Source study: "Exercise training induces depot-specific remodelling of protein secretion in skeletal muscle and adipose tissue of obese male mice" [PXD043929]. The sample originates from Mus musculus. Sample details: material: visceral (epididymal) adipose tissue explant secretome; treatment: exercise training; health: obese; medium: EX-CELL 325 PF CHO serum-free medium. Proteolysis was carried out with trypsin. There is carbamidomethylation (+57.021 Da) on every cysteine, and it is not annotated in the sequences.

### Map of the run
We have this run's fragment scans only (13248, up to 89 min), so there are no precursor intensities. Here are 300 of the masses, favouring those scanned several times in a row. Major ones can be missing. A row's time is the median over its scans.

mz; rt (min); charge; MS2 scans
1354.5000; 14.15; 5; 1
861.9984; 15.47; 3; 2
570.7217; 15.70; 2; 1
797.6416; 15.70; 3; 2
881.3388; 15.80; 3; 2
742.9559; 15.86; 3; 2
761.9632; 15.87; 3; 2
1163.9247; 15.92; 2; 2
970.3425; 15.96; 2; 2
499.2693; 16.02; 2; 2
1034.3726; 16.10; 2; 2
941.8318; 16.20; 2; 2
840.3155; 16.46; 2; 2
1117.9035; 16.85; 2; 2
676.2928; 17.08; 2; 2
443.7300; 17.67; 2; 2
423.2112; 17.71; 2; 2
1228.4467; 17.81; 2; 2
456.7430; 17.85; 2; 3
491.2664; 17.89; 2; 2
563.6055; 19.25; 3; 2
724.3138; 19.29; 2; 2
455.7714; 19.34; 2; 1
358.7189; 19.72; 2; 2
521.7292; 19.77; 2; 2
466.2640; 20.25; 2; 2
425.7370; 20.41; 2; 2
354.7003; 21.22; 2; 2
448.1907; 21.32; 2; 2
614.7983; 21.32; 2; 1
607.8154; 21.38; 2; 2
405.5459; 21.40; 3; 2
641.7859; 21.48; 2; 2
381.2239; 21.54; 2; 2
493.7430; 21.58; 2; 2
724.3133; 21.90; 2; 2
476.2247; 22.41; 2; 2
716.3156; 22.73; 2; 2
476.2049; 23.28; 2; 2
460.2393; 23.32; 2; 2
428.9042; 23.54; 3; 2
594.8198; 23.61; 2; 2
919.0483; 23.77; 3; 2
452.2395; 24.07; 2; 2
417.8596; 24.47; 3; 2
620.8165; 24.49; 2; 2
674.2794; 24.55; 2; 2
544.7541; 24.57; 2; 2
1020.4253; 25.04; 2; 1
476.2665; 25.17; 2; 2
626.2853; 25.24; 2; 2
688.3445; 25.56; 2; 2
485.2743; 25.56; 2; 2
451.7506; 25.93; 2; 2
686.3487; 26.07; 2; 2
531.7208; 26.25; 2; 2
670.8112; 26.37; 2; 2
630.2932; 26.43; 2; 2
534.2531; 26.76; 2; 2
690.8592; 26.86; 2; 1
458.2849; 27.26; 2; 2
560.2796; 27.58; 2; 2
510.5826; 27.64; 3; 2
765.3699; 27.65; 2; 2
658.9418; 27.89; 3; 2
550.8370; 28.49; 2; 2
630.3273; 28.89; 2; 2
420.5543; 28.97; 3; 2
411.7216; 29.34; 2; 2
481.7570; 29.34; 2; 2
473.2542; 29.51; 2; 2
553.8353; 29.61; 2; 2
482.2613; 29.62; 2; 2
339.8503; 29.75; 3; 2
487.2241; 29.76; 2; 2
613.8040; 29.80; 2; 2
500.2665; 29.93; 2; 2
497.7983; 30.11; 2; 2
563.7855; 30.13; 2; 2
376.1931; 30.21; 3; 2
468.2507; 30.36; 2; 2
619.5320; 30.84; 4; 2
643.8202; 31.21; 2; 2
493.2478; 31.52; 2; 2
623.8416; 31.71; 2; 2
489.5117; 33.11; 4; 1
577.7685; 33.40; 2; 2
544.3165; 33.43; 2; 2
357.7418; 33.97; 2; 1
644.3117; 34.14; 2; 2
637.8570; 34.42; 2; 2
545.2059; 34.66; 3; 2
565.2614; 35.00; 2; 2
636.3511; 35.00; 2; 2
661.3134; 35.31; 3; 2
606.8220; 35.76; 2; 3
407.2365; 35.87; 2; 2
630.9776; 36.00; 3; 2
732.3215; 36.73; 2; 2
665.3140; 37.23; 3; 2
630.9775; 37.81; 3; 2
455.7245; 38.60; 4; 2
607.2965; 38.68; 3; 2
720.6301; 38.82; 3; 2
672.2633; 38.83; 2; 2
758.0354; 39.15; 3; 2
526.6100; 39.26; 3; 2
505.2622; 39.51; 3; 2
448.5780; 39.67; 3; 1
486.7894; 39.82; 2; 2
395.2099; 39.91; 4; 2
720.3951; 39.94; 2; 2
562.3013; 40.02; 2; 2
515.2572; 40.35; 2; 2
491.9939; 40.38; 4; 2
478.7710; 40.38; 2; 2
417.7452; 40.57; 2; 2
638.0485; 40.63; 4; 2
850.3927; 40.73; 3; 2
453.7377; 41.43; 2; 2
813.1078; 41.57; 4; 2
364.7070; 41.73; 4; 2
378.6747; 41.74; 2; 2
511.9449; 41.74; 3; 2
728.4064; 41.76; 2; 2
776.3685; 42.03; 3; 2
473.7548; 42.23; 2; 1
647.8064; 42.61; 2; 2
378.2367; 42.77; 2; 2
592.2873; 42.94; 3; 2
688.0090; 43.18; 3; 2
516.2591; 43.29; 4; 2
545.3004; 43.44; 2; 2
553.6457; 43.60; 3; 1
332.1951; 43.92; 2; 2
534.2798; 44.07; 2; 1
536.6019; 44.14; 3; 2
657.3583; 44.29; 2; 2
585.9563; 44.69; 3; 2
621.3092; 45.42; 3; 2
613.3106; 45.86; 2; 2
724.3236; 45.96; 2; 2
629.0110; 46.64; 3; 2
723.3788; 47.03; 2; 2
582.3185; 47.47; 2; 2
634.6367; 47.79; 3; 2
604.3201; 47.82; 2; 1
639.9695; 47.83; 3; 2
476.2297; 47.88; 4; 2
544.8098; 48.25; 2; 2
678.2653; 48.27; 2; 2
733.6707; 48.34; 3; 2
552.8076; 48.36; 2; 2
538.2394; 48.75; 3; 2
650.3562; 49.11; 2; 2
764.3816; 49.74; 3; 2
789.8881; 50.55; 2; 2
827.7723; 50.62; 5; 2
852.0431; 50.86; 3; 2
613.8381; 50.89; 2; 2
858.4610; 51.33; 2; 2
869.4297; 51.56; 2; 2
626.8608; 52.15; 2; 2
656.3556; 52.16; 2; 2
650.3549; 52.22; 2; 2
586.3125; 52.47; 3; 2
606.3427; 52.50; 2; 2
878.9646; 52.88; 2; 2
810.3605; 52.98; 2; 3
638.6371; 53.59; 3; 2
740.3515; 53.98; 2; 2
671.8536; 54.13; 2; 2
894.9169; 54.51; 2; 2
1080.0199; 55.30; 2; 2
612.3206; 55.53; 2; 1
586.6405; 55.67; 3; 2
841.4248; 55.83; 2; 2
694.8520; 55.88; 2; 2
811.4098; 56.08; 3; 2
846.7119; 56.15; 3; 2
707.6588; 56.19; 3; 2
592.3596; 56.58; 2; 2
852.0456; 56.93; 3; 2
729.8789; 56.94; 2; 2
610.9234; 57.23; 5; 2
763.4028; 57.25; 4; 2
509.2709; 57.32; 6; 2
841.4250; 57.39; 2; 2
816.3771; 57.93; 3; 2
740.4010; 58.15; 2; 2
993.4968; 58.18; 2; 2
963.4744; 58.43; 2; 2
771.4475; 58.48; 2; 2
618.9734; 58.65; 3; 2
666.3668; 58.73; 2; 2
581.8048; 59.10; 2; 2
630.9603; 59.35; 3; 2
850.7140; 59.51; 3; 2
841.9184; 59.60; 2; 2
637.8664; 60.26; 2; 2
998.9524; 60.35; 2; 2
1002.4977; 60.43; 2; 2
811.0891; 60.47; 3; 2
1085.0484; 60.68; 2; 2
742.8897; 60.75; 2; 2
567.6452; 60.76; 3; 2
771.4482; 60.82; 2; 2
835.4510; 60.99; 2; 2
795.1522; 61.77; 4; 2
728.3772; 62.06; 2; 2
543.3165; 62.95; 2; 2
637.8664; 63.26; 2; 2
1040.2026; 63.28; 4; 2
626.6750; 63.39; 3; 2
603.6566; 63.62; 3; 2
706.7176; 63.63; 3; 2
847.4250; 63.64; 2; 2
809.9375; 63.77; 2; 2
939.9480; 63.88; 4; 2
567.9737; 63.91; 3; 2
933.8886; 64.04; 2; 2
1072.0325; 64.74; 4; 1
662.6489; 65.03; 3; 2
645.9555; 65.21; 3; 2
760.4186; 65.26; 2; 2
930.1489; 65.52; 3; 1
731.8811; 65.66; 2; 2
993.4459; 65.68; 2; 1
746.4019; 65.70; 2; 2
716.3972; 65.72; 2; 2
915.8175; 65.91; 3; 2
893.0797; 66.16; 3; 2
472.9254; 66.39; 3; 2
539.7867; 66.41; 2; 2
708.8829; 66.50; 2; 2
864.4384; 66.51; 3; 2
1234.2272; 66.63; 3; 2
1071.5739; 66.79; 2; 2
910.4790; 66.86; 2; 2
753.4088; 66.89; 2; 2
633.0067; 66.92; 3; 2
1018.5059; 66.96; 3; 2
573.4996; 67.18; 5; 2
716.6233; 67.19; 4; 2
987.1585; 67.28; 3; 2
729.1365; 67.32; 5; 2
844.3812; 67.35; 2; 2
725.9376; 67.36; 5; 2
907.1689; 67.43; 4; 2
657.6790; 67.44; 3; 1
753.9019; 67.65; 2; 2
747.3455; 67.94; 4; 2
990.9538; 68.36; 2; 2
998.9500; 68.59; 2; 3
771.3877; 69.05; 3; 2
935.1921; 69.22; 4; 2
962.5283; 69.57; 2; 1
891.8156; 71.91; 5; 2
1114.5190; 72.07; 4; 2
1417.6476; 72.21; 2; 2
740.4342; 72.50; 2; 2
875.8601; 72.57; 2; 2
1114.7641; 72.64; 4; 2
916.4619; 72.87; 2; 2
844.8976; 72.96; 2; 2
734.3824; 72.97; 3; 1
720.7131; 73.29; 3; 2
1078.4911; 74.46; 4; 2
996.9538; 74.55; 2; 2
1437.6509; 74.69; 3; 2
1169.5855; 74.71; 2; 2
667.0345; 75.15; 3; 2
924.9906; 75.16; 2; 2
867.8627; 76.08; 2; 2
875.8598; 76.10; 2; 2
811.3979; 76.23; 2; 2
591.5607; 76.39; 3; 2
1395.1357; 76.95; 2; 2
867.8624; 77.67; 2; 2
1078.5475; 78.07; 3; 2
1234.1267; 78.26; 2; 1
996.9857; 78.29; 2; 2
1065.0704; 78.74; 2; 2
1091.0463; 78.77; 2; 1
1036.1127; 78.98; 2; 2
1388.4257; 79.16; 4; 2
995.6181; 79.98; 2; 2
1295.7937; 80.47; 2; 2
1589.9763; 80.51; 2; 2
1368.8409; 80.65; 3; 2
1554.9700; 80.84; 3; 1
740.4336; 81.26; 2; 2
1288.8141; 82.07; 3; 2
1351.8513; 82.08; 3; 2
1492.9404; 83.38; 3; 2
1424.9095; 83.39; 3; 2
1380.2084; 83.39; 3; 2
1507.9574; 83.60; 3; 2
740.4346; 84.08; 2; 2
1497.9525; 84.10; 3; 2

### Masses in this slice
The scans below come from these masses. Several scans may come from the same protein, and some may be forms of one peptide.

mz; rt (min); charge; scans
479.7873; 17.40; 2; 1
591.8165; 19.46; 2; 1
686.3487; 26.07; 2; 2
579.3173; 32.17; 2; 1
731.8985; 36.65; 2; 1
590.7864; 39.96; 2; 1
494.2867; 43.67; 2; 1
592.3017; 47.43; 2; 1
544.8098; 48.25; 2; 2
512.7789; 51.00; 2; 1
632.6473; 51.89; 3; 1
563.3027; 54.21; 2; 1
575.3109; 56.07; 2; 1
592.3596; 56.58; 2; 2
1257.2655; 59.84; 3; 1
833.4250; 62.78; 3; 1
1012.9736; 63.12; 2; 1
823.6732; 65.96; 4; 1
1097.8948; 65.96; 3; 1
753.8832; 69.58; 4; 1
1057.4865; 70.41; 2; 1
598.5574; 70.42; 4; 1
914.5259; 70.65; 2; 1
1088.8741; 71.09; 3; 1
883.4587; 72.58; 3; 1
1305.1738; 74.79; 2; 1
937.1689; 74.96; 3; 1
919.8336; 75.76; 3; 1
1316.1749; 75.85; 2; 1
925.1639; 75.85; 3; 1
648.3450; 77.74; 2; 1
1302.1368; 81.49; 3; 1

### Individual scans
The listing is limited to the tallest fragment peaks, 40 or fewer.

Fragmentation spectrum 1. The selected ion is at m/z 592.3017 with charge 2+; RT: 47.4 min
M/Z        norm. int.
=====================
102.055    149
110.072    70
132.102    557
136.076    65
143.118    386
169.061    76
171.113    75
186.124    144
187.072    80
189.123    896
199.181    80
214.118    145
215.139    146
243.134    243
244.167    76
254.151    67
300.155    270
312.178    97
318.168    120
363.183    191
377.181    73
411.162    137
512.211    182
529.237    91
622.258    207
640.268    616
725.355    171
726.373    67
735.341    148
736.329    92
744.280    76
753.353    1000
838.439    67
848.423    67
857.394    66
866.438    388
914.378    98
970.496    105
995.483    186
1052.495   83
Call: GDTHTQILEGL (99%)
Source protein: Alpha-1-antitrypsin 1-3 (Serpina1c, Q00896) (or a close relative)
Identified fragments: 102.055 [imm. E]; 110.072 [imm. H]; 132.102 [y1]; 169.061 [int. EG-H2O]; 171.113 [y2-H2O]; 187.072 [int. EG]; 189.123 [y2]; 215.139 [int. LE-CO]; 243.134 [int. LE]; 300.155 [y3-H2O]; 318.168 [y3]; 377.181 [b7++]; 411.162 [b4]; 512.211 [b5]; 622.258 [b6-H2O]; 640.268 [b6]; 725.355 [a7]; 735.341 [b7-H2O]; 736.329 [b7-NH3]; 753.353 [b7]; 838.439 [a8]; 848.423 [b8-H2O]; 866.438 [b8]; 995.483 [b9]; 1052.495 [b10]

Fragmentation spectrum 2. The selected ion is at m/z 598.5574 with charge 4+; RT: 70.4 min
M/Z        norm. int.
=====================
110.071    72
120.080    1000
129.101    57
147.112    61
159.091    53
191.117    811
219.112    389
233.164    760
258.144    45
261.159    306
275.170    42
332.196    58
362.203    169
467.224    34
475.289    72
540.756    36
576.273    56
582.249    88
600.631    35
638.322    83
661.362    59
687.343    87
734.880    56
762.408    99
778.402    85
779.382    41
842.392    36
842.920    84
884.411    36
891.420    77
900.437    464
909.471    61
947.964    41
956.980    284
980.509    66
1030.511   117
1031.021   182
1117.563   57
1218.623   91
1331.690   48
Call: AFIFIDESHITHAFTWLSQK (99%)
Source protein: Murinoglobulin-1 (Mug1, P28665)
Identified fragments: 110.071 [imm. H]; 120.080 [imm. F]; 129.101 [y1-H2O]; 147.112 [y1]; 159.091 [imm. W]; 191.117 [a2]; 219.112 [b2]; 233.164 [int. FI-CO]; 258.144 [y2-NH3]; 261.159 [int. FI]; 275.170 [y2]; 332.196 [b3]; 362.203 [y3]; 467.224 [int. ESHI]; 475.289 [y4]; 600.631 [y15+++]; 638.322 [y16+++]; 661.362 [y5]; 687.343 [y17+++]; 734.880 [y12++]; 762.408 [y6]; 778.402 [y13++]; 842.920 [y14++]; 891.420 [y15-H2O++]; 900.437 [y15++]; 909.471 [y7]; 947.964 [y16-H2O++]; 956.980 [y16++]; 980.509 [y8]; 1030.511 [y17++]; 1031.021 [y17++ isotope]; 1117.563 [y9]; 1218.623 [y10]; 1331.690 [y11]

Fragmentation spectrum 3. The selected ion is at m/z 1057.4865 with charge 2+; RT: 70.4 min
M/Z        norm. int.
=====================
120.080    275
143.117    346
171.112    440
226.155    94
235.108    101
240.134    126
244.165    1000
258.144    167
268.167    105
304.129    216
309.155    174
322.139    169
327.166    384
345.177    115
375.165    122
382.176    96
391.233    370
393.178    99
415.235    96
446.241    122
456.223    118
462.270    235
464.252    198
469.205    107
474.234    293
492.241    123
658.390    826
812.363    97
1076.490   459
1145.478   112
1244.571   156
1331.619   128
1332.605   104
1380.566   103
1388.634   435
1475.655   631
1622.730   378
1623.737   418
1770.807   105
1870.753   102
Call: no reliable match

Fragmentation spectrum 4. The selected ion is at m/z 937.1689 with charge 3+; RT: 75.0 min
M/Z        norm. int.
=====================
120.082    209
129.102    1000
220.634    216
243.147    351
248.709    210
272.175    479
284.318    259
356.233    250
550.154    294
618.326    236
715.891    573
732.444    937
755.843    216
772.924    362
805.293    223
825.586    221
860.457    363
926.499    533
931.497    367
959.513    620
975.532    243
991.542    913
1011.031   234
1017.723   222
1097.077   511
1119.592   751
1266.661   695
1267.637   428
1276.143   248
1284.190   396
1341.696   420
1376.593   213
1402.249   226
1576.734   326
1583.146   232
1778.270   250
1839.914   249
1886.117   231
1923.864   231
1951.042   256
Call: KNLFDELVLDKDLFQCVSFIIPR (99%)
Source protein: Murinoglobulin-1 (Mug1, P28665)
Identified fragments: 120.082 [imm. F]; 243.147 [b2]; 272.175 [y2]; 356.233 [b3]; 618.326 [b5]; 715.891 [b12++]; 732.444 [y6]; 860.457 [b7]; 931.497 [precursor-NH3+++]; 959.513 [b8]; 975.532 [y16++]; 991.542 [y8]; 1119.592 [y9]; 1266.661 [y10]; 1284.190 [y21++]

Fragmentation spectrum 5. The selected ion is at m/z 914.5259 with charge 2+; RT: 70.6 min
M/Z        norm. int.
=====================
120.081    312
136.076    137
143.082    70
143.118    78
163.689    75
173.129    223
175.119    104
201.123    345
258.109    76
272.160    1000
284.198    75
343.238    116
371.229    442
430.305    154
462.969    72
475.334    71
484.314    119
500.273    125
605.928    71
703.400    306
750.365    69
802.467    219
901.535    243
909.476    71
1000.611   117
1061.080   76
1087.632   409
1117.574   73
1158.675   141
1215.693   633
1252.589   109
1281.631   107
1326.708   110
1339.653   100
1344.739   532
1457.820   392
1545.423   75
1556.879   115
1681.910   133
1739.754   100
Call: SLAVLEGASVVVGTDGLIK (99%)
Source protein: Probable imidazolonepropionase (Amdhd1, Q9DBA8)
Identified fragments: 173.129 [a2]; 201.123 [b2]; 258.109 [int. EGA]; 272.160 [b3]; 284.198 [int. LAV]; 371.229 [b4]; 430.305 [y4]; 484.314 [b5]; 703.400 [y7]; 802.467 [y8]; 901.535 [y9]; 1000.611 [y10]; 1087.632 [y11]; 1158.675 [y12]; 1215.693 [y13]; 1344.739 [y14]; 1457.820 [y15]; 1556.879 [y16]

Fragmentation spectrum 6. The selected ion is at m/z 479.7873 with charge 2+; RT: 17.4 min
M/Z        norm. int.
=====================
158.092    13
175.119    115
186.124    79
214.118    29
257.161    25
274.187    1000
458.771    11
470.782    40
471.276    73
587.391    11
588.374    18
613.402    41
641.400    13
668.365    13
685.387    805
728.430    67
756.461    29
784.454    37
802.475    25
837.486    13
Call: DQKVLTVR (40%)
Source protein: Myosin-7B (Myh7b, A2AQP0), if the peptide is right
Identified fragments: 158.092 [y1-NH3]; 175.119 [y1]; 257.161 [y2-NH3]; 274.187 [y2]; 470.782 [precursor-H2O++]; 471.276 [precursor-NH3++]; 587.391 [y5]; 668.365 [b6-NH3]; 685.387 [b6]; 756.461 [a7]; 784.454 [b7]

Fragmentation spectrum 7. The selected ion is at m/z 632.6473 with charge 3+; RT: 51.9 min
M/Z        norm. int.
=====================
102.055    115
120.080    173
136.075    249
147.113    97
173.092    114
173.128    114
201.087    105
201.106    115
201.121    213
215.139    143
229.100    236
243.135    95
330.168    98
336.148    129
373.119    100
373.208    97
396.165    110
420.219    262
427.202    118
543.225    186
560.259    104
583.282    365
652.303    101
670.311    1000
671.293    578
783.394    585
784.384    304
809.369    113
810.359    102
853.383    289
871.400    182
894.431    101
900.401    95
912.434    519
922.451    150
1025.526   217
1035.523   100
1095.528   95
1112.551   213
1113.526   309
Call: GHNSFQISLEISYTGSR (99%)
Source protein: Murinoglobulin-1 (Mug1, P28665) (or a close relative)
Identified fragments: 102.055 [imm. E]; 120.080 [imm. F]; 136.075 [imm. Y]; 173.128 [int. IS-CO]; 201.121 [int. IS]; 215.139 [int. LE-CO]; 243.135 [int. LE]; 336.148 [b6++]; 396.165 [b4]; 420.219 [y4]; 427.202 [b8-H2O++]; 543.225 [b5]; 583.282 [y5]; 652.303 [y6-H2O]; 670.311 [y6]; 671.293 [b6]; 783.394 [y7]; 784.384 [b7]; 809.369 [b15-NH3++]; 853.383 [b8-H2O]; 871.400 [b8]; 894.431 [y8-H2O]; 912.434 [y8]; 1025.526 [y9]; 1095.528 [b10-H2O]; 1112.551 [y10]; 1113.526 [b10]

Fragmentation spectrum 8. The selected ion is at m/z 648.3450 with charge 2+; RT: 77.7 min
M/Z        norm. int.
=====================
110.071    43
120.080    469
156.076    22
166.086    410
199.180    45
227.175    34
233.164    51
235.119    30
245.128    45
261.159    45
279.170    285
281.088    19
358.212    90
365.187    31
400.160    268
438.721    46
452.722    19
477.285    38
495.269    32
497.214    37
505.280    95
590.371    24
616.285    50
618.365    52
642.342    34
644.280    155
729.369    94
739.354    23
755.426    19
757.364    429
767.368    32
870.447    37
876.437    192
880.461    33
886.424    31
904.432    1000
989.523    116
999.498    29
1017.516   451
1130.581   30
Call: FDHPFLFIIF (99%)
Source protein: Alpha-1-antitrypsin 1-3 (Serpina1c, Q00896) (or a close relative)
Identified fragments: 110.071 [imm. H]; 120.080 [imm. F]; 166.086 [y1]; 199.180 [int. II-CO]; 227.175 [int. II]; 235.119 [int. HP]; 245.128 [int. PF]; 261.159 [y2-H2O]; 279.170 [y2]; 358.212 [int. PFL]; 400.160 [b3]; 452.722 [b7++]; 495.269 [int. HPFL]; 497.214 [b4]; 505.280 [int. PFLF]; 616.285 [a5]; 618.365 [int. PFLFI]; 644.280 [b5]; 729.369 [a6]; 739.354 [b6-H2O]; 757.364 [b6]; 876.437 [a7]; 886.424 [b7-H2O]; 904.432 [b7]; 989.523 [a8]; 999.498 [b8-H2O]; 1017.516 [b8]

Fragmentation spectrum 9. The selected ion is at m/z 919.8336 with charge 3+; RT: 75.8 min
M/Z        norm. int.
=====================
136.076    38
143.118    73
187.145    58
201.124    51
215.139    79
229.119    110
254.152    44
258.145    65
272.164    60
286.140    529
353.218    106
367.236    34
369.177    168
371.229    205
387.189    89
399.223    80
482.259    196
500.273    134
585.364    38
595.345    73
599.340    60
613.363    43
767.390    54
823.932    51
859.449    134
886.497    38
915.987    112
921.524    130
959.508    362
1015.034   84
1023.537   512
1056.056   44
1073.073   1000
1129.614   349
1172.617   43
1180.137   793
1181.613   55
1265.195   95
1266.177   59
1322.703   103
Call: IDGITIVQSLAIMEYLEETRPIPR (99%)
Source protein: Maleylacetoacetate isomerase (Gstz1, Q9WVL0)
Identified fragments: 136.076 [imm. Y]; 187.145 [int. IT-CO]; 201.124 [a2]; 215.139 [int. IT]; 229.119 [b2]; 258.145 [a3]; 286.140 [b3]; 371.229 [a4]; 387.189 [int. DGIT]; 399.223 [b4]; 482.259 [b5-H2O]; 500.273 [b5]; 595.345 [b6-H2O]; 767.390 [y12++]; 823.932 [y13++]; 859.449 [y14++]; 915.987 [y15++]; 959.508 [y16++]; 1015.034 [y17-NH3++]; 1023.537 [y17++]; 1073.073 [y18++]; 1129.614 [y19++]; 1180.137 [y20++]; 1265.195 [y22++]; 1322.703 [y23++]

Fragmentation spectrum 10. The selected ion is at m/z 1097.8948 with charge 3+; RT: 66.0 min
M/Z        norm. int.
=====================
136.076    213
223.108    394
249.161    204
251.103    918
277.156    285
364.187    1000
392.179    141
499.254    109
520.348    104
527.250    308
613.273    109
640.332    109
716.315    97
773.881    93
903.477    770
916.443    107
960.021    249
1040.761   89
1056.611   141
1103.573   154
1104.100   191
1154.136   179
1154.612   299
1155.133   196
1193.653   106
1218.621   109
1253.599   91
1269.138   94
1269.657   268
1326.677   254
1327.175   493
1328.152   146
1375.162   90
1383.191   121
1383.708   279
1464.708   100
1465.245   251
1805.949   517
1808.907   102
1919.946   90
Call: SYIYLDTETSSILPCNQIHTVQAHFILK (90%)
Source protein: Murinoglobulin-1 (Mug1, P28665)
Identified fragments: 136.076 [imm. Y]; 223.108 [a2]; 249.161 [int. YI-CO]; 251.103 [b2]; 277.156 [int. YI]; 364.187 [b3]; 392.179 [int. YLD]; 499.254 [a4]; 520.348 [y4]; 527.250 [b4]; 613.273 [int. PCNQI]; 640.332 [b5]; 903.477 [y15++]; 960.021 [y16++]; 1056.611 [y9]; 1218.621 [y21++]; 1326.677 [y23++]; 1327.175 [y23++ isotope]; 1805.949 [y15]

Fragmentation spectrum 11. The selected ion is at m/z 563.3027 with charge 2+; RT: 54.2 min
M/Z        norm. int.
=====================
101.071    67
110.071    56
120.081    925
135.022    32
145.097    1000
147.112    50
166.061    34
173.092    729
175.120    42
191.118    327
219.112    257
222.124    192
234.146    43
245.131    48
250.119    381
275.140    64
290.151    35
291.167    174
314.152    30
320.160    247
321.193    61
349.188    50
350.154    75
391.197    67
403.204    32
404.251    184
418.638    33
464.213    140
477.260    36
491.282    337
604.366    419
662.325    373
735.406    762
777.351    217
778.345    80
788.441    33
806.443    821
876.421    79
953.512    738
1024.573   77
Call: TAFAMLSLGSK (99%)
Source protein: Alpha-1-antitrypsin 1-3 (Serpina1c, Q00896) (or a close relative)
Identified fragments: 120.081 [imm. F]; 145.097 [a2]; 147.112 [y1]; 173.092 [b2]; 191.118 [int. AF-CO]; 219.112 [int. AF]; 234.146 [y2]; 245.131 [int. ML]; 290.151 [int. AFA]; 291.167 [y3]; 320.160 [b3]; 350.154 [int. FAM]; 391.197 [b4]; 404.251 [y4]; 477.260 [y9++]; 491.282 [y5]; 604.366 [y6]; 735.406 [y7]; 806.443 [y8]; 953.512 [y9]

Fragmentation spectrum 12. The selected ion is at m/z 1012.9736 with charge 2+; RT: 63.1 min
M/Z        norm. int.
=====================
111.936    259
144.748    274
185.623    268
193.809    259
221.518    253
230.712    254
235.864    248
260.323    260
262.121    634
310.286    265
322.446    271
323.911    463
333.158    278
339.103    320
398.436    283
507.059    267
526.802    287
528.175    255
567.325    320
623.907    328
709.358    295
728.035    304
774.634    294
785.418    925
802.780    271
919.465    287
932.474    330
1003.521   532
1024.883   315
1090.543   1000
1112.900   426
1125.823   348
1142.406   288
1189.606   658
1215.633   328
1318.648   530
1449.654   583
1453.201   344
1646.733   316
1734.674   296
Call: FNAENMEVSAFPGDVEIR (90%)
Source protein: Xylulose kinase (Xylb, Q3TNA1)
Identified fragments: 262.121 [b2]; 333.158 [b3]; 785.418 [y7]; 932.474 [y8]; 1003.521 [y9]; 1090.543 [y10]; 1189.606 [y11]; 1318.648 [y12]

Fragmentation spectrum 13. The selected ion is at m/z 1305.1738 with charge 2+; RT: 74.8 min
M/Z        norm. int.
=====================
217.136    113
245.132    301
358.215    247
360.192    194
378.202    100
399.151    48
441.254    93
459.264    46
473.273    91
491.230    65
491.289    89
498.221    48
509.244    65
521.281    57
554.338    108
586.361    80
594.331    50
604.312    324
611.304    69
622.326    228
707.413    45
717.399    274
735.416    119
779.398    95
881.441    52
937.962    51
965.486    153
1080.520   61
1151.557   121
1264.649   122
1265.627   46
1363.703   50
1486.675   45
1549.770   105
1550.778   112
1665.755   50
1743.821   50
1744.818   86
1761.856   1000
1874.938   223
Call: MLIYTILPDGEVIADSVNFEIEK (99%)
Source protein: Murinoglobulin-1 (Mug1, P28665) (or a close relative)
Identified fragments: 217.136 [a2]; 245.132 [b2]; 358.215 [b3]; 360.192 [int. IYT-H2O]; 378.202 [int. IYT]; 399.151 [int. PDGE]; 491.289 [int. LIYT]; 498.221 [int. PDGEV]; 521.281 [b4]; 594.331 [a5]; 604.312 [b5-H2O]; 611.304 [int. PDGEVI]; 622.326 [b5]; 707.413 [a6]; 717.399 [b6-H2O]; 735.416 [b6]; 779.398 [y6]; 881.441 [y16++]; 937.962 [y17++]; 965.486 [y8]; 1080.520 [y9]; 1151.557 [y10]; 1264.649 [y11]; 1363.703 [y12]; 1549.770 [y14]; 1550.778 [y14 isotope]; 1743.821 [y16-H2O]; 1744.818 [y16-NH3]; 1761.856 [y16]; 1874.938 [y17]

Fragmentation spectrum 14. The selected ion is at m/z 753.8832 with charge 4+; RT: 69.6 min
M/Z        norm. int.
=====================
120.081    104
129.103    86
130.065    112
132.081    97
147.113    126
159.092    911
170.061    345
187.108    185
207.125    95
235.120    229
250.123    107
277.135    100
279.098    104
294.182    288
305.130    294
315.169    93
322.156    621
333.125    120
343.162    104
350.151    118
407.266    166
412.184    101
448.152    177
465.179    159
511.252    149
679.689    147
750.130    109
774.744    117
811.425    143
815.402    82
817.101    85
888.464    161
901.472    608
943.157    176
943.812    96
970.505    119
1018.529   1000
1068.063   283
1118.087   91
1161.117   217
Call: WYDVQSVVPHPGSRPDSLEDDLILFK (90%)
Source protein: Complement factor D (Cfd, P03953)
Identified fragments: 120.081 [imm. F]; 129.103 [y1-H2O]; 147.113 [y1]; 159.092 [imm. W]; 187.108 [int. SV]; 207.125 [int. PH-CO]; 235.120 [int. PH]; 279.098 [int. YD]; 294.182 [y2]; 315.169 [int. VQS]; 322.156 [a2]; 343.162 [int. DVQ]; 350.151 [b2]; 407.266 [y3]; 465.179 [b3]; 817.101 [y22+++]; 888.464 [y24+++]; 901.472 [y16++]; 1018.529 [y18++]; 1068.063 [y19++]; 1161.117 [y21++]

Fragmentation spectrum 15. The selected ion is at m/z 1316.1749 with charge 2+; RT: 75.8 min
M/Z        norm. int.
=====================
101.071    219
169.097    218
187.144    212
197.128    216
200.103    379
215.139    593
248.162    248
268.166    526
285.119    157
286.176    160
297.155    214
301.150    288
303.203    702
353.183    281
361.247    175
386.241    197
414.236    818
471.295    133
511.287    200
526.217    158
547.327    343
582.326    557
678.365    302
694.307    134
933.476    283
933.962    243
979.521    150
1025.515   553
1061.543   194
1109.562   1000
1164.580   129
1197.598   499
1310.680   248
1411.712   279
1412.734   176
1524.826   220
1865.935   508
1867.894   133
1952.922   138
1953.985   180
Call: LTAQPAPSPEDLTLSMSTIMWLTK (99%)
Source protein: Murinoglobulin-1 (Mug1, P28665)
Identified fragments: 101.071 [imm. Q]; 169.097 [int. PA]; 187.144 [a2]; 197.128 [b2-H2O]; 200.103 [int. AQ]; 215.139 [b2]; 248.162 [y2]; 268.166 [b3-H2O]; 286.176 [b3]; 297.155 [int. AQP]; 301.150 [int. TAQ]; 353.183 [int. PAPS]; 361.247 [y3]; 386.241 [a4]; 414.236 [b4]; 511.287 [b5]; 526.217 [int. PSPED]; 547.327 [y4]; 582.326 [b6]; 678.365 [y5]; 933.476 [y16++]; 979.521 [y8]; 1025.515 [y18++]; 1109.562 [y20++]; 1164.580 [y21-H2O++]; 1197.598 [y10]; 1310.680 [y11]; 1411.712 [y12]; 1524.826 [y13]; 1865.935 [y16]; 1953.985 [b19]

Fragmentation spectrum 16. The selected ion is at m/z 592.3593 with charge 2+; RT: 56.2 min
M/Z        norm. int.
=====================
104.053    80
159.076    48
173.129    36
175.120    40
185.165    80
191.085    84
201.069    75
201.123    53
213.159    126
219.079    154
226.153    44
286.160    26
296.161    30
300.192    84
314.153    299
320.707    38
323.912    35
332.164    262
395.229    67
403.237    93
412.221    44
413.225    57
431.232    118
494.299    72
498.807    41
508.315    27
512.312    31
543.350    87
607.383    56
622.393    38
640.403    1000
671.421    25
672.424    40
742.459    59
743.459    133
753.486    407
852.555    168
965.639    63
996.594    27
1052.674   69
Call: MSLVLPPTVVK (99%)
Source protein: Murinoglobulin-1 (Mug1, P28665) (or a close relative)
Identified fragments: 104.053 [imm. M]; 173.129 [int. SL-CO]; 185.165 [int. LV-CO]; 191.085 [a2]; 201.069 [b2-H2O]; 201.123 [int. SL]; 213.159 [int. LV]; 219.079 [b2]; 296.161 [int. PPT]; 300.192 [int. SLV]; 314.153 [b3-H2O]; 320.707 [y6++]; 332.164 [b3]; 395.229 [int. PPTV]; 403.237 [a4]; 413.225 [b4-H2O]; 431.232 [b4]; 494.299 [int. PPTVV]; 543.350 [y5]; 622.393 [y6-H2O]; 640.403 [y6]; 753.486 [y7]; 852.555 [y8]; 965.639 [y9]; 1052.674 [y10]

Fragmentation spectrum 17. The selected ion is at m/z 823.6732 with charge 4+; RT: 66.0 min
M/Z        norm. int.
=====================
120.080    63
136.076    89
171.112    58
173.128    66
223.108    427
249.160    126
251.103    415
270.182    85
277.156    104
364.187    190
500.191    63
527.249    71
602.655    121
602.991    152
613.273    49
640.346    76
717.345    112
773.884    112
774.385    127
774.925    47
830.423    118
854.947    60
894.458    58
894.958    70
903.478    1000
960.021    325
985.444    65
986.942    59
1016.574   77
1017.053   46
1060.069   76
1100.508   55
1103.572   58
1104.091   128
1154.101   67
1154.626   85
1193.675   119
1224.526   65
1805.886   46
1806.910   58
Same neutral mass as scan 10, in a different charge state and at about the same time. Recurring here: that scan's b2, b3, b4, b5, y15++ and y16++.
Call: SYIYLDTETSSILPCNQIHTVQAHFILK (90%)
Source protein: Murinoglobulin-1 (Mug1, P28665)
Identified fragments: 120.080 [imm. F]; 136.076 [imm. Y]; 223.108 [a2]; 249.160 [int. YI-CO]; 251.103 [b2]; 277.156 [int. YI]; 364.187 [b3]; 500.191 [int. PCNQ]; 527.249 [b4]; 602.655 [y15+++]; 602.991 [y15+++ isotope]; 613.273 [int. PCNQI]; 640.346 [b5]; 774.925 [y13++]; 854.947 [y14++]; 894.458 [y15-H2O++]; 894.958 [y15-NH3++]; 903.478 [y15++]; 960.021 [y16++]; 985.444 [b8]; 1016.574 [y17++]; 1060.069 [y18++]; 1103.572 [y19++]; 1154.101 [y20++]; 1193.675 [y10]

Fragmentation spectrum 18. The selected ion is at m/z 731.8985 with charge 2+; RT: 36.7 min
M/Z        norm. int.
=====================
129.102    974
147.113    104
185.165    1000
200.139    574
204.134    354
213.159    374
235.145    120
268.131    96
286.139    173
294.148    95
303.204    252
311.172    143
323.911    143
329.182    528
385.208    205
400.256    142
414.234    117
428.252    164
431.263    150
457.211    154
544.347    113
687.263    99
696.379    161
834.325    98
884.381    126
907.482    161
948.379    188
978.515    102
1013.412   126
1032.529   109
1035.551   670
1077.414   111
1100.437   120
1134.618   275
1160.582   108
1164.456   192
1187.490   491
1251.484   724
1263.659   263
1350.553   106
Call: AKEVGADFTIQVGK (99%)
Source protein: Sorbitol dehydrogenase (Sord, Q64442)
Identified fragments: 129.102 [y1-H2O]; 147.113 [y1]; 200.139 [b2]; 204.134 [y2]; 268.131 [int. EVG-H2O]; 286.139 [int. EVG]; 303.204 [y3]; 311.172 [b3-H2O]; 329.182 [b3]; 400.256 [a4]; 414.234 [y4-NH3]; 428.252 [b4]; 431.263 [y4]; 544.347 [y5]; 696.379 [y13++]; 907.482 [y8]; 978.515 [y9]; 1032.529 [b10]; 1035.551 [y10]; 1134.618 [y11]; 1160.582 [b11]; 1263.659 [y12]
Probable second peptide in the scan: LVSSENFDDYM(ox)K/2 at m/z 732.32, with 213.159 [b2]; 294.148 [y2]; 457.211 [y3]; 687.263 [y5]; 948.379 [y7]; 1077.414 [y8]; 1164.456 [y9]; 1251.484 [y10]; 1350.553 [y11]

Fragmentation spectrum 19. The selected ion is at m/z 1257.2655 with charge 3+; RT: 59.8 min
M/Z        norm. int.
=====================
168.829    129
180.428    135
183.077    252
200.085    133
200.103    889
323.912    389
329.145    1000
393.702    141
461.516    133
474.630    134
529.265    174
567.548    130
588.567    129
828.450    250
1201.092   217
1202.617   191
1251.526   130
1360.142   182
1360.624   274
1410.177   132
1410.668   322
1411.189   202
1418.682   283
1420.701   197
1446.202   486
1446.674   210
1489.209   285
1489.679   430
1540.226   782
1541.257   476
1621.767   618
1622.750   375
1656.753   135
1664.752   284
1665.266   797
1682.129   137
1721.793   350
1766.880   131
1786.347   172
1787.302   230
Call: AQELSYTSATTTDQHGLAEFSIDTTCISGSSLHIK (90%)
Source protein: Murinoglobulin-1 (Mug1, P28665)
Identified fragments: 183.077 [b2-NH3]; 200.103 [b2]; 329.145 [b3]; 529.265 [b5]; 828.450 [y8]; 1201.092 [y22++]; 1202.617 [y11]; 1410.177 [y26++]; 1410.668 [y26++ isotope]; 1418.682 [y13]; 1489.209 [y28++]

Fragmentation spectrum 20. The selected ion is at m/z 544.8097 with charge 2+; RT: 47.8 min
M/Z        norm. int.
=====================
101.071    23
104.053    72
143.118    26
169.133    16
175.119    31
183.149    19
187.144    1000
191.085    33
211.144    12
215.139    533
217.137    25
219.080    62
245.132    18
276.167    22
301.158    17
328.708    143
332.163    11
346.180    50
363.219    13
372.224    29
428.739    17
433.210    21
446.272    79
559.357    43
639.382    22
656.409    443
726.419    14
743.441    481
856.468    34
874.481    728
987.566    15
Call: TLMSPLGITR (99%)
Source protein: Alpha-1-antitrypsin 1-3 (Serpina1c, Q00896) (or a close relative)
Identified fragments: 104.053 [imm. M]; 175.119 [y1]; 183.149 [int. PL-CO]; 187.144 [a2]; 191.085 [int. MS-CO]; 211.144 [int. PL]; 215.139 [b2]; 217.137 [int. LM-CO]; 219.080 [int. MS]; 245.132 [int. LM]; 276.167 [y2]; 328.708 [y6++]; 332.163 [int. LMS]; 346.180 [b3]; 363.219 [y7-H2O++]; 372.224 [y7++]; 428.739 [y8-H2O++]; 433.210 [b4]; 446.272 [y4]; 559.357 [y5]; 639.382 [y6-NH3]; 656.409 [y6]; 726.419 [y7-NH3]; 743.441 [y7]; 856.468 [y8-H2O]; 874.481 [y8]; 987.566 [y9]

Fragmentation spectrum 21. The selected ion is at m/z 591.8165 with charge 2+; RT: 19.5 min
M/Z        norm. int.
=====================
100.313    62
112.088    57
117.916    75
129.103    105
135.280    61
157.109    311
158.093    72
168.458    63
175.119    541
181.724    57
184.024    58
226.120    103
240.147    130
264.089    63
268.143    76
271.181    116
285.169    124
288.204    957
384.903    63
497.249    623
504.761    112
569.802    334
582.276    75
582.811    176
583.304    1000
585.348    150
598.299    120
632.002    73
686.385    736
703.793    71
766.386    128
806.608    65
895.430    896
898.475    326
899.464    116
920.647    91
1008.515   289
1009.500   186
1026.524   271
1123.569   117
Call: RQPDTPAELR (99%)
Source protein: Maleylacetoacetate isomerase (Gstz1, Q9WVL0)
Identified fragments: 112.088 [imm. R-NH3]; 157.109 [y1-H2O]; 158.093 [y1-NH3]; 175.119 [y1]; 226.120 [int. QP]; 268.143 [b2-NH3]; 271.181 [y2-NH3]; 285.169 [b2]; 288.204 [y2]; 497.249 [b4]; 504.761 [b9++]; 582.811 [precursor-H2O++]; 583.304 [precursor-NH3++]; 598.299 [b5]; 686.385 [y6]; 766.386 [b7]; 895.430 [b8]; 898.475 [y8]; 1008.515 [b9]; 1009.500 [y9-NH3]; 1026.524 [y9]

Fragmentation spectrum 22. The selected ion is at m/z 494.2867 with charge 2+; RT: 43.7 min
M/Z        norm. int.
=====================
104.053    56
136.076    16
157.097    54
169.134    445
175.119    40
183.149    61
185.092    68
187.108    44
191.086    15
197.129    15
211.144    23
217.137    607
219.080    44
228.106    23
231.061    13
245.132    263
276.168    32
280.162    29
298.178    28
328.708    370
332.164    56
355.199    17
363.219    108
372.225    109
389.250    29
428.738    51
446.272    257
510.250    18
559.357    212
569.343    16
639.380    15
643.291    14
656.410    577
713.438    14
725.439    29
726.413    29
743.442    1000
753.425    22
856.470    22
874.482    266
Against scan 20, this peptide measures about 101.05 Da lighter. Shared peaks include scan 20's y2, y4, y5, y6, y6++, y7, y7++ and y8. Moved by the same mass: that scan's b3 to 245.132 (b2 here), b4 to 332.164 (b3 here).
Call: LMSPLGITR (99%)
Source protein: Alpha-1-antitrypsin 1-3 (Serpina1c, Q00896) (or a close relative)
Identified fragments: 104.053 [imm. M]; 157.097 [int. SP-CO]; 175.119 [y1]; 183.149 [int. PL-CO]; 185.092 [int. SP]; 191.086 [int. MS-CO]; 211.144 [int. PL]; 217.137 [a2]; 219.080 [int. MS]; 245.132 [b2]; 276.168 [y2]; 298.178 [int. SPL]; 328.708 [y6++]; 332.164 [b3]; 355.199 [int. SPLG]; 363.219 [y7-H2O++]; 372.225 [y7++]; 389.250 [y3]; 428.738 [y8-H2O++]; 446.272 [y4]; 559.357 [y5]; 639.380 [y6-NH3]; 656.410 [y6]; 726.413 [y7-NH3]; 743.442 [y7]; 856.470 [y8-H2O]; 874.482 [y8]

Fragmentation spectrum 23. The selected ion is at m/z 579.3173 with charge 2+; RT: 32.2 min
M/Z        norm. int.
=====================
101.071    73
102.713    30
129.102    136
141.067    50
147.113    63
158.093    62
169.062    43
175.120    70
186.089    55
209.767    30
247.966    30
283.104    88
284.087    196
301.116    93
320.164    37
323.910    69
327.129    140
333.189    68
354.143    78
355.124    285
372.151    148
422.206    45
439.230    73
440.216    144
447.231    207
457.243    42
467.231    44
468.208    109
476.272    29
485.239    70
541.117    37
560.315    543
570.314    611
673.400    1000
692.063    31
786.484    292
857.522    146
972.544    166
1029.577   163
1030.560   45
Call: QGDAIIINASR (99%)
Source protein: Probable imidazolonepropionase (Amdhd1, Q9DBA8)
Identified fragments: 101.071 [a1]; 158.093 [a2]; 169.062 [b2-NH3]; 175.120 [y1]; 186.089 [b2]; 283.104 [b3-H2O]; 284.087 [b3-NH3]; 301.116 [b3]; 333.189 [y3]; 354.143 [b4-H2O]; 355.124 [b4-NH3]; 372.151 [b4]; 447.231 [y4]; 457.243 [a5]; 467.231 [b5-H2O]; 468.208 [b5-NH3]; 485.239 [b5]; 560.315 [y5]; 570.314 [precursor-H2O++]; 673.400 [y6]; 786.484 [y7]; 857.522 [y8]; 972.544 [y9]; 1029.577 [y10]

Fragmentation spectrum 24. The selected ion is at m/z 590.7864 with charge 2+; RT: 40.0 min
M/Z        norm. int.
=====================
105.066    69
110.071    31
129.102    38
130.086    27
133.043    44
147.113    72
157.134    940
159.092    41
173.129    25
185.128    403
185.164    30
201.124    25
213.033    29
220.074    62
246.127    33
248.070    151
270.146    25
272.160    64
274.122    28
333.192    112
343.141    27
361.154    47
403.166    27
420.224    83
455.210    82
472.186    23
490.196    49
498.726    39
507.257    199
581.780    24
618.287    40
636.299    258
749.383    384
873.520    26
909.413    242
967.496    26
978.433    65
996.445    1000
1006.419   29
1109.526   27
Call: ALSCLESSWK (99%)
Source protein: Murinoglobulin-1 (Mug1, P28665) (or a close relative)
Identified fragments: 129.102 [y1-H2O]; 130.086 [y1-NH3]; 133.043 [imm. C(cam)]; 147.113 [y1]; 157.134 [a2]; 159.092 [imm. W]; 173.129 [int. LS-CO]; 185.128 [b2]; 201.124 [int. LS]; 220.074 [int. SC-CO]; 246.127 [int. CL-CO]; 248.070 [int. SC]; 272.160 [b3]; 274.122 [int. CL]; 333.192 [y2]; 343.141 [int. LSC-H2O]; 361.154 [int. LSC]; 403.166 [int. CLE]; 420.224 [y3]; 455.210 [y7++]; 490.196 [int. SCLE]; 498.726 [y8++]; 507.257 [y4]; 581.780 [precursor-H2O++]; 618.287 [y5-H2O]; 636.299 [y5]; 749.383 [y6]; 909.413 [y7]; 978.433 [y8-H2O]; 996.445 [y8]; 1109.526 [y9]

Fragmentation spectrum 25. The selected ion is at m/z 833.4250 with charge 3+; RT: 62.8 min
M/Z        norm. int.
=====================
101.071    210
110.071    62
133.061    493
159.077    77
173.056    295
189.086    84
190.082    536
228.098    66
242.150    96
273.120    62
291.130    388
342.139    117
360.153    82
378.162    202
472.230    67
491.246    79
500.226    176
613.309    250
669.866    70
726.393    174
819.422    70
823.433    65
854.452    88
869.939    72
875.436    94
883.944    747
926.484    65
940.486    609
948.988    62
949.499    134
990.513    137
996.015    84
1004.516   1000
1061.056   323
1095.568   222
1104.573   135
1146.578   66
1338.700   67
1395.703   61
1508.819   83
Call: SFQHLLQTLNRPDSELQLSTGN (99%)
Source protein: Alpha-1-antitrypsin 1-3 (Serpina1c, Q00896) (or a close relative)
Identified fragments: 101.071 [imm. Q]; 110.071 [imm. H]; 133.061 [y1]; 159.077 [int. TG]; 173.056 [y2-NH3]; 189.086 [int. ST]; 190.082 [y2]; 242.150 [int. LQ]; 273.120 [y3-H2O]; 291.130 [y3]; 360.153 [y4-H2O]; 378.162 [y4]; 472.230 [a4]; 491.246 [y5]; 500.226 [b4]; 613.309 [b5]; 669.866 [b11++]; 726.393 [b6]; 819.422 [b14++]; 854.452 [b7]; 875.436 [b15-NH3++]; 883.944 [b15++]; 940.486 [b16++]; 1004.516 [b17++]; 1061.056 [b18++]; 1095.568 [b19-H2O++]; 1104.573 [b19++]; 1146.578 [b20-NH3++]

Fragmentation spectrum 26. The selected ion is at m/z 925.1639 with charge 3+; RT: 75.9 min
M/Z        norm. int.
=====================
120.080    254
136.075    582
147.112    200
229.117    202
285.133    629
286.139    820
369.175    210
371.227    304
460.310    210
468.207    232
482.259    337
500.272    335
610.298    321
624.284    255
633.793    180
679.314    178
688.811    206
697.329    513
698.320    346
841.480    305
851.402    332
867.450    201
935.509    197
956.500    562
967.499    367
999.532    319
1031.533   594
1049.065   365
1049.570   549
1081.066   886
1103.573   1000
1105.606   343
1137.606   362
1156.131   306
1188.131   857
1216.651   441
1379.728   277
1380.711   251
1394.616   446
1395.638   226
Compared with scan 9, this peptide measures about 15.99 Da heavier. The peaks in common include scan 9's b2, b3 and b5. Shifted by that mass, divided by the ion's charge: that scan's y14++ to 867.450, y16++ to 967.499, y17++ to 1031.533, y18++ to 1081.066, y19++ to 1137.606.
Call: IDGITIVQSLAIM(ox)EYLEETRPIPR (90%)
Source protein: Maleylacetoacetate isomerase (Gstz1, Q9WVL0)
Identified fragments: 136.075 [imm. Y]; 229.117 [b2]; 286.139 [b3]; 482.259 [b5-H2O]; 500.272 [b5]; 867.450 [y14++]; 935.509 [y16-CH4SO++]; 967.499 [y16++]; 999.532 [y17-CH4SO++]; 1031.533 [y17++]; 1049.065 [y18-CH4SO++]; 1049.570 [y18-CH4SO++ isotope]; 1081.066 [y18++]; 1105.606 [y19-CH4SO++]; 1137.606 [y19++]; 1156.131 [y20-CH4SO++]; 1188.131 [y20++]

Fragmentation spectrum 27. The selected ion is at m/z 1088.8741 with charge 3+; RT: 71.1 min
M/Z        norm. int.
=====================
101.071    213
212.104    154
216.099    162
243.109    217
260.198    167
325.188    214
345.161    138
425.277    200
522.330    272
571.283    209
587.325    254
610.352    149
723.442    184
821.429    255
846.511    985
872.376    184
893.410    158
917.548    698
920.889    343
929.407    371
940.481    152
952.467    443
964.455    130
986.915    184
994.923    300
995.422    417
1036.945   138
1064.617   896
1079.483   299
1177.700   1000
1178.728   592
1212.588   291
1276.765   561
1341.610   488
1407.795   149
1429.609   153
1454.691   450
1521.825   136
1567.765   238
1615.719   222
Call: NTQNLLHMPYGCGEQNMVLFAPNIYVLK (99%)
Source protein: Murinoglobulin-1 (Mug1, P28665) (or a close relative)
Identified fragments: 101.071 [imm. Q]; 212.104 [int. PN]; 216.099 [b2]; 243.109 [int. QN]; 260.198 [y2]; 325.188 [int. PNI]; 345.161 [int. NMV]; 522.330 [y4]; 571.283 [b5]; 821.429 [b7]; 846.511 [y7]; 872.376 [b15++]; 917.548 [y8]; 920.889 [b16-NH3++]; 929.407 [b16++]; 952.467 [b8]; 994.923 [b17++]; 995.422 [b17++ isotope]; 1064.617 [y9]; 1177.700 [y10]; 1212.588 [b10]; 1276.765 [y11]; 1407.795 [y12]; 1615.719 [b14]

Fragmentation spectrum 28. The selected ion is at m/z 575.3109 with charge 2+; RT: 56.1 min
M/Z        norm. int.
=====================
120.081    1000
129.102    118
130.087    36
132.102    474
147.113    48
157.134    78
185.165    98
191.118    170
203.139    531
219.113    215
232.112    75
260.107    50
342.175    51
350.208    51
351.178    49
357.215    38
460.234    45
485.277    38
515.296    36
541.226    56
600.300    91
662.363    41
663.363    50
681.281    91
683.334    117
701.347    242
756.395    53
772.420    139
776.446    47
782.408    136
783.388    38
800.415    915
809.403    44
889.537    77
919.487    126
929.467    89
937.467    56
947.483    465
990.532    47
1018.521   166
Call: KLDQDTVFAL (99%)
Source protein: Alpha-1-antitrypsin 1-3 (Serpina1c, Q00896) (or a close relative)
Identified fragments: 120.081 [imm. F]; 132.102 [y1]; 191.118 [int. FA-CO]; 203.139 [y2]; 219.113 [int. FA]; 342.175 [b6-H2O++]; 350.208 [y3]; 351.178 [b6++]; 357.215 [b3]; 485.277 [b4]; 600.300 [b5]; 683.334 [b6-H2O]; 701.347 [b6]; 772.420 [a7]; 782.408 [b7-H2O]; 783.388 [b7-NH3]; 800.415 [b7]; 919.487 [a8]; 929.467 [b8-H2O]; 947.483 [b8]; 990.532 [a9]; 1018.521 [b9]

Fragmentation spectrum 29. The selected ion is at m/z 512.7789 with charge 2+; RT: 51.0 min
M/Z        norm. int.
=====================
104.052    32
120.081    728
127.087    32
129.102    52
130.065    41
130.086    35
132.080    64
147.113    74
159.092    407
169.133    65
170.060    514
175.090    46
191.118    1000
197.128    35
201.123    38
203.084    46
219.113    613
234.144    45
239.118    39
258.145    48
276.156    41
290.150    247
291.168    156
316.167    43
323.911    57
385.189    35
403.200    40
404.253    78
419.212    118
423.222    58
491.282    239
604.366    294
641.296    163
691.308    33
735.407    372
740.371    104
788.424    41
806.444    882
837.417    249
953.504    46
Relative to scan 11, this peptide measures about 101.05 Da lighter. The peaks in common include that scan's y2, y3, y4, y5, y6, y7, y8 and y9. Moved by the same mass: scan 11's b3 to 219.113 (b2 here), b4 to 290.150 (b3 here).
Call: AFAMLSLGSK (99%)
Source protein: Alpha-1-antitrypsin 1-3 (Serpina1c, Q00896) (or a close relative)
Identified fragments: 104.052 [imm. M]; 120.081 [imm. F]; 129.102 [y1-H2O]; 130.086 [y1-NH3]; 147.113 [y1]; 175.090 [int. AM-CO]; 191.118 [a2]; 201.123 [int. LS]; 203.084 [int. AM]; 219.113 [b2]; 234.144 [y2]; 258.145 [int. SLG]; 290.150 [b3]; 291.168 [y3]; 316.167 [int. AML]; 403.200 [int. AMLS]; 404.253 [y4]; 491.282 [y5]; 604.366 [y6]; 735.407 [y7]; 806.444 [y8]; 953.504 [y9]

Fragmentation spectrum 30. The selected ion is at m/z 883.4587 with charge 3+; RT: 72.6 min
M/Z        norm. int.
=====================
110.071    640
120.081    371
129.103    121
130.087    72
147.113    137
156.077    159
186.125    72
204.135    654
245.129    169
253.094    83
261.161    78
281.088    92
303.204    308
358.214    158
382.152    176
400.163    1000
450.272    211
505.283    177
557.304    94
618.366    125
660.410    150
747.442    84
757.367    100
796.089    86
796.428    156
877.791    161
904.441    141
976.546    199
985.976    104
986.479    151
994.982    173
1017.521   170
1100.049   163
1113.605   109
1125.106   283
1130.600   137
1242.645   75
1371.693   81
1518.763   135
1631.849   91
Call: FDHPFLFIIFEEHTQSPIFVGK (50%) / FDHPFLFIIFEEHTQSPLFVGK (50%)
Mass alone cannot separate the I and L versions.
Source protein: Alpha-1-antitrypsin 1-3 (Serpina1c, Q00896) (or a close relative)
Identified fragments (first sequence): 110.071 [imm. H]; 120.081 [imm. F]; 129.103 [y1-H2O]; 130.087 [y1-NH3]; 147.113 [y1]; 186.125 [y2-H2O]; 204.135 [y2]; 245.129 [int. PF]; 253.094 [int. DH]; 261.161 [int. FL]; 303.204 [y3]; 358.214 [int. PFL]; 382.152 [b3-H2O]; 400.163 [b3]; 450.272 [y4]; 505.283 [int. PFLF]; 557.304 [y10++]; 618.366 [int. PFLFI]; 660.410 [y6]; 747.442 [y7]; 757.367 [b6]; 796.089 [y20+++]; 796.428 [y20+++ isotope]; 877.791 [precursor-NH3+++]; 904.441 [b7]; 976.546 [y9]; 985.976 [b16-H2O++]; 986.479 [b16-H2O++ isotope]; 994.982 [b16++]; 1017.521 [b8]; 1100.049 [b18++]; 1113.605 [y10]; 1125.106 [y19++]; 1130.600 [b9]; 1242.645 [y11]; 1371.693 [y12]; 1518.763 [y13]; 1631.849 [y14]

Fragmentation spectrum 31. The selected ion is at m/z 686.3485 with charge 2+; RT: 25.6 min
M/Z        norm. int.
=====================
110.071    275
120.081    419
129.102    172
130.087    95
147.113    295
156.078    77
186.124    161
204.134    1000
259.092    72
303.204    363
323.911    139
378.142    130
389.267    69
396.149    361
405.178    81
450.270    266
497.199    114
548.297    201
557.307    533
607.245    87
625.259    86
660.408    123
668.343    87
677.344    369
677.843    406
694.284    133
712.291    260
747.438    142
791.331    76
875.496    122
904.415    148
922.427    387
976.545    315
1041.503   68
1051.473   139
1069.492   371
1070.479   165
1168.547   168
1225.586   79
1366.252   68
Call: EEHTQSPIFVGK (50%) / EEHTQSPLFVGK (50%)
Mass alone cannot separate the I and L versions.
Source protein: Alpha-1-antitrypsin 1-3 (Serpina1c, Q00896) (or a close relative)
Identified fragments (first sequence): 110.071 [imm. H]; 120.081 [imm. F]; 129.102 [y1-H2O]; 130.087 [y1-NH3]; 147.113 [y1]; 186.124 [y2-H2O]; 204.134 [y2]; 259.092 [b2]; 303.204 [y3]; 378.142 [b3-H2O]; 396.149 [b3]; 405.178 [b7++]; 450.270 [y4]; 497.199 [b4]; 548.297 [y10-H2O++]; 557.307 [y10++]; 607.245 [b5-H2O]; 625.259 [b5]; 660.408 [y6]; 677.344 [precursor-H2O++]; 677.843 [precursor-H2O++ isotope]; 694.284 [b6-H2O]; 712.291 [b6]; 747.438 [y7]; 791.331 [b7-H2O]; 875.496 [y8]; 904.415 [b8-H2O]; 922.427 [b8]; 976.545 [y9]; 1041.503 [a9]; 1069.492 [b9]; 1225.586 [b11]

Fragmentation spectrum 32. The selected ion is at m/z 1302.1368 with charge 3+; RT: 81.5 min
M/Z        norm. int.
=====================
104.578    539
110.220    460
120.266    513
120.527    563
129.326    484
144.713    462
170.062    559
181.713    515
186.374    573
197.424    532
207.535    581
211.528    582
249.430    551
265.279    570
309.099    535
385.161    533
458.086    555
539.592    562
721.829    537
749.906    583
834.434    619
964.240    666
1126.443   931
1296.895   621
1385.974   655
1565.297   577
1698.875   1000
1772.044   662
Call: no confident match

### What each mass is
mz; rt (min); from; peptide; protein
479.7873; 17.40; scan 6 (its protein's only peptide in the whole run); DQKVLTVR (only a guess); Myh7b, if the peptide is right (rests on one peptide)
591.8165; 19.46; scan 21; RQPDTPAELR; Gstz1
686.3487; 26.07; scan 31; EEHTQSPIFVGK (I or L uncertain); Serpina1c (or a close relative)
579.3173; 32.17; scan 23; QGDAIIINASR; Amdhd1
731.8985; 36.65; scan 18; AKEVGADFTIQVGK; Sord
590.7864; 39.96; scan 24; ALSCLESSWK; Mug1 (or a close relative)
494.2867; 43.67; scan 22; LMSPLGITR; Serpina1c (or a close relative)
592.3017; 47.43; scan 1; GDTHTQILEGL; Serpina1c (or a close relative)
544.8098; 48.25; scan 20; TLMSPLGITR; Serpina1c (or a close relative)
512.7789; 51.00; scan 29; AFAMLSLGSK; Serpina1c (or a close relative)
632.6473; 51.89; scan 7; GHNSFQISLEISYTGSR; Mug1 (or a close relative)
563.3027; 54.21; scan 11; TAFAMLSLGSK; Serpina1c (or a close relative)
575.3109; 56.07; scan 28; KLDQDTVFAL; Serpina1c (or a close relative)
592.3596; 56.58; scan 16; MSLVLPPTVVK; Mug1 (or a close relative)
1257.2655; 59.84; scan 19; AQELSYTSATTTDQHGLAEFSIDTTCISGSSLHIK; Mug1
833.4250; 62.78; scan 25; SFQHLLQTLNRPDSELQLSTGN; Serpina1c (or a close relative)
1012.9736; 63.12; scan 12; FNAENMEVSAFPGDVEIR; Xylb
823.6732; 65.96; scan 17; SYIYLDTETSSILPCNQIHTVQAHFILK; Mug1
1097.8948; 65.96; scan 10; SYIYLDTETSSILPCNQIHTVQAHFILK; Mug1
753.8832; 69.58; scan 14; WYDVQSVVPHPGSRPDSLEDDLILFK; Cfd
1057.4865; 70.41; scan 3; not assigned; -
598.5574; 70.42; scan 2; AFIFIDESHITHAFTWLSQK; Mug1
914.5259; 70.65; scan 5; SLAVLEGASVVVGTDGLIK; Amdhd1
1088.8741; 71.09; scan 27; NTQNLLHMPYGCGEQNMVLFAPNIYVLK; Mug1 (or a close relative)
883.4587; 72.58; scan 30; FDHPFLFIIFEEHTQSPIFVGK (I or L uncertain); Serpina1c (or a close relative)
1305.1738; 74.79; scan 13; MLIYTILPDGEVIADSVNFEIEK; Mug1 (or a close relative)
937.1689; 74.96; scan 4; KNLFDELVLDKDLFQCVSFIIPR; Mug1
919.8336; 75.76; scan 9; IDGITIVQSLAIMEYLEETRPIPR; Gstz1
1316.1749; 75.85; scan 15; LTAQPAPSPEDLTLSMSTIMWLTK; Mug1
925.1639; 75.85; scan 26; IDGITIVQSLAIM(ox)EYLEETRPIPR; Gstz1
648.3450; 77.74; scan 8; FDHPFLFIIF; Serpina1c (or a close relative)
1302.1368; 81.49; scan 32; not assigned; -

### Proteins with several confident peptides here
- Scans 1, 8, 11, 20, 22, 25, 28, 29, 30 and 31: 10 peptides of Alpha-1-antitrypsin 1-3 (Serpina1c, Q00896). These scans cover residues 77-98, 113-134, 193-202, 319-328 and 385-406 of its 412 residues. Each could also come from a close relative.
- Scans 2, 4, 7, 10, 13, 15, 16, 17, 19, 24 and 27: 10 peptides of Murinoglobulin-1 (Mug1, P28665). These scans cover residues 71-93, 378-412, 447-474, 532-554, 933-943, 963-990, 1056-1075, 1126-1135, 1219-1242 and 1359-1375 of its 1476 residues. 5 of the peptides could also come from a close relative.
- Scans 5 and 23: 2 peptides of Probable imidazolonepropionase (Amdhd1, Q9DBA8). These scans cover residues 33-51 and 388-398 of its 426 residues.
- Scans 9, 21 and 26: 2 peptides of Maleylacetoacetate isomerase (Gstz1, Q9WVL0). These scans cover residues 64-87 and 206-215 of its 216 residues.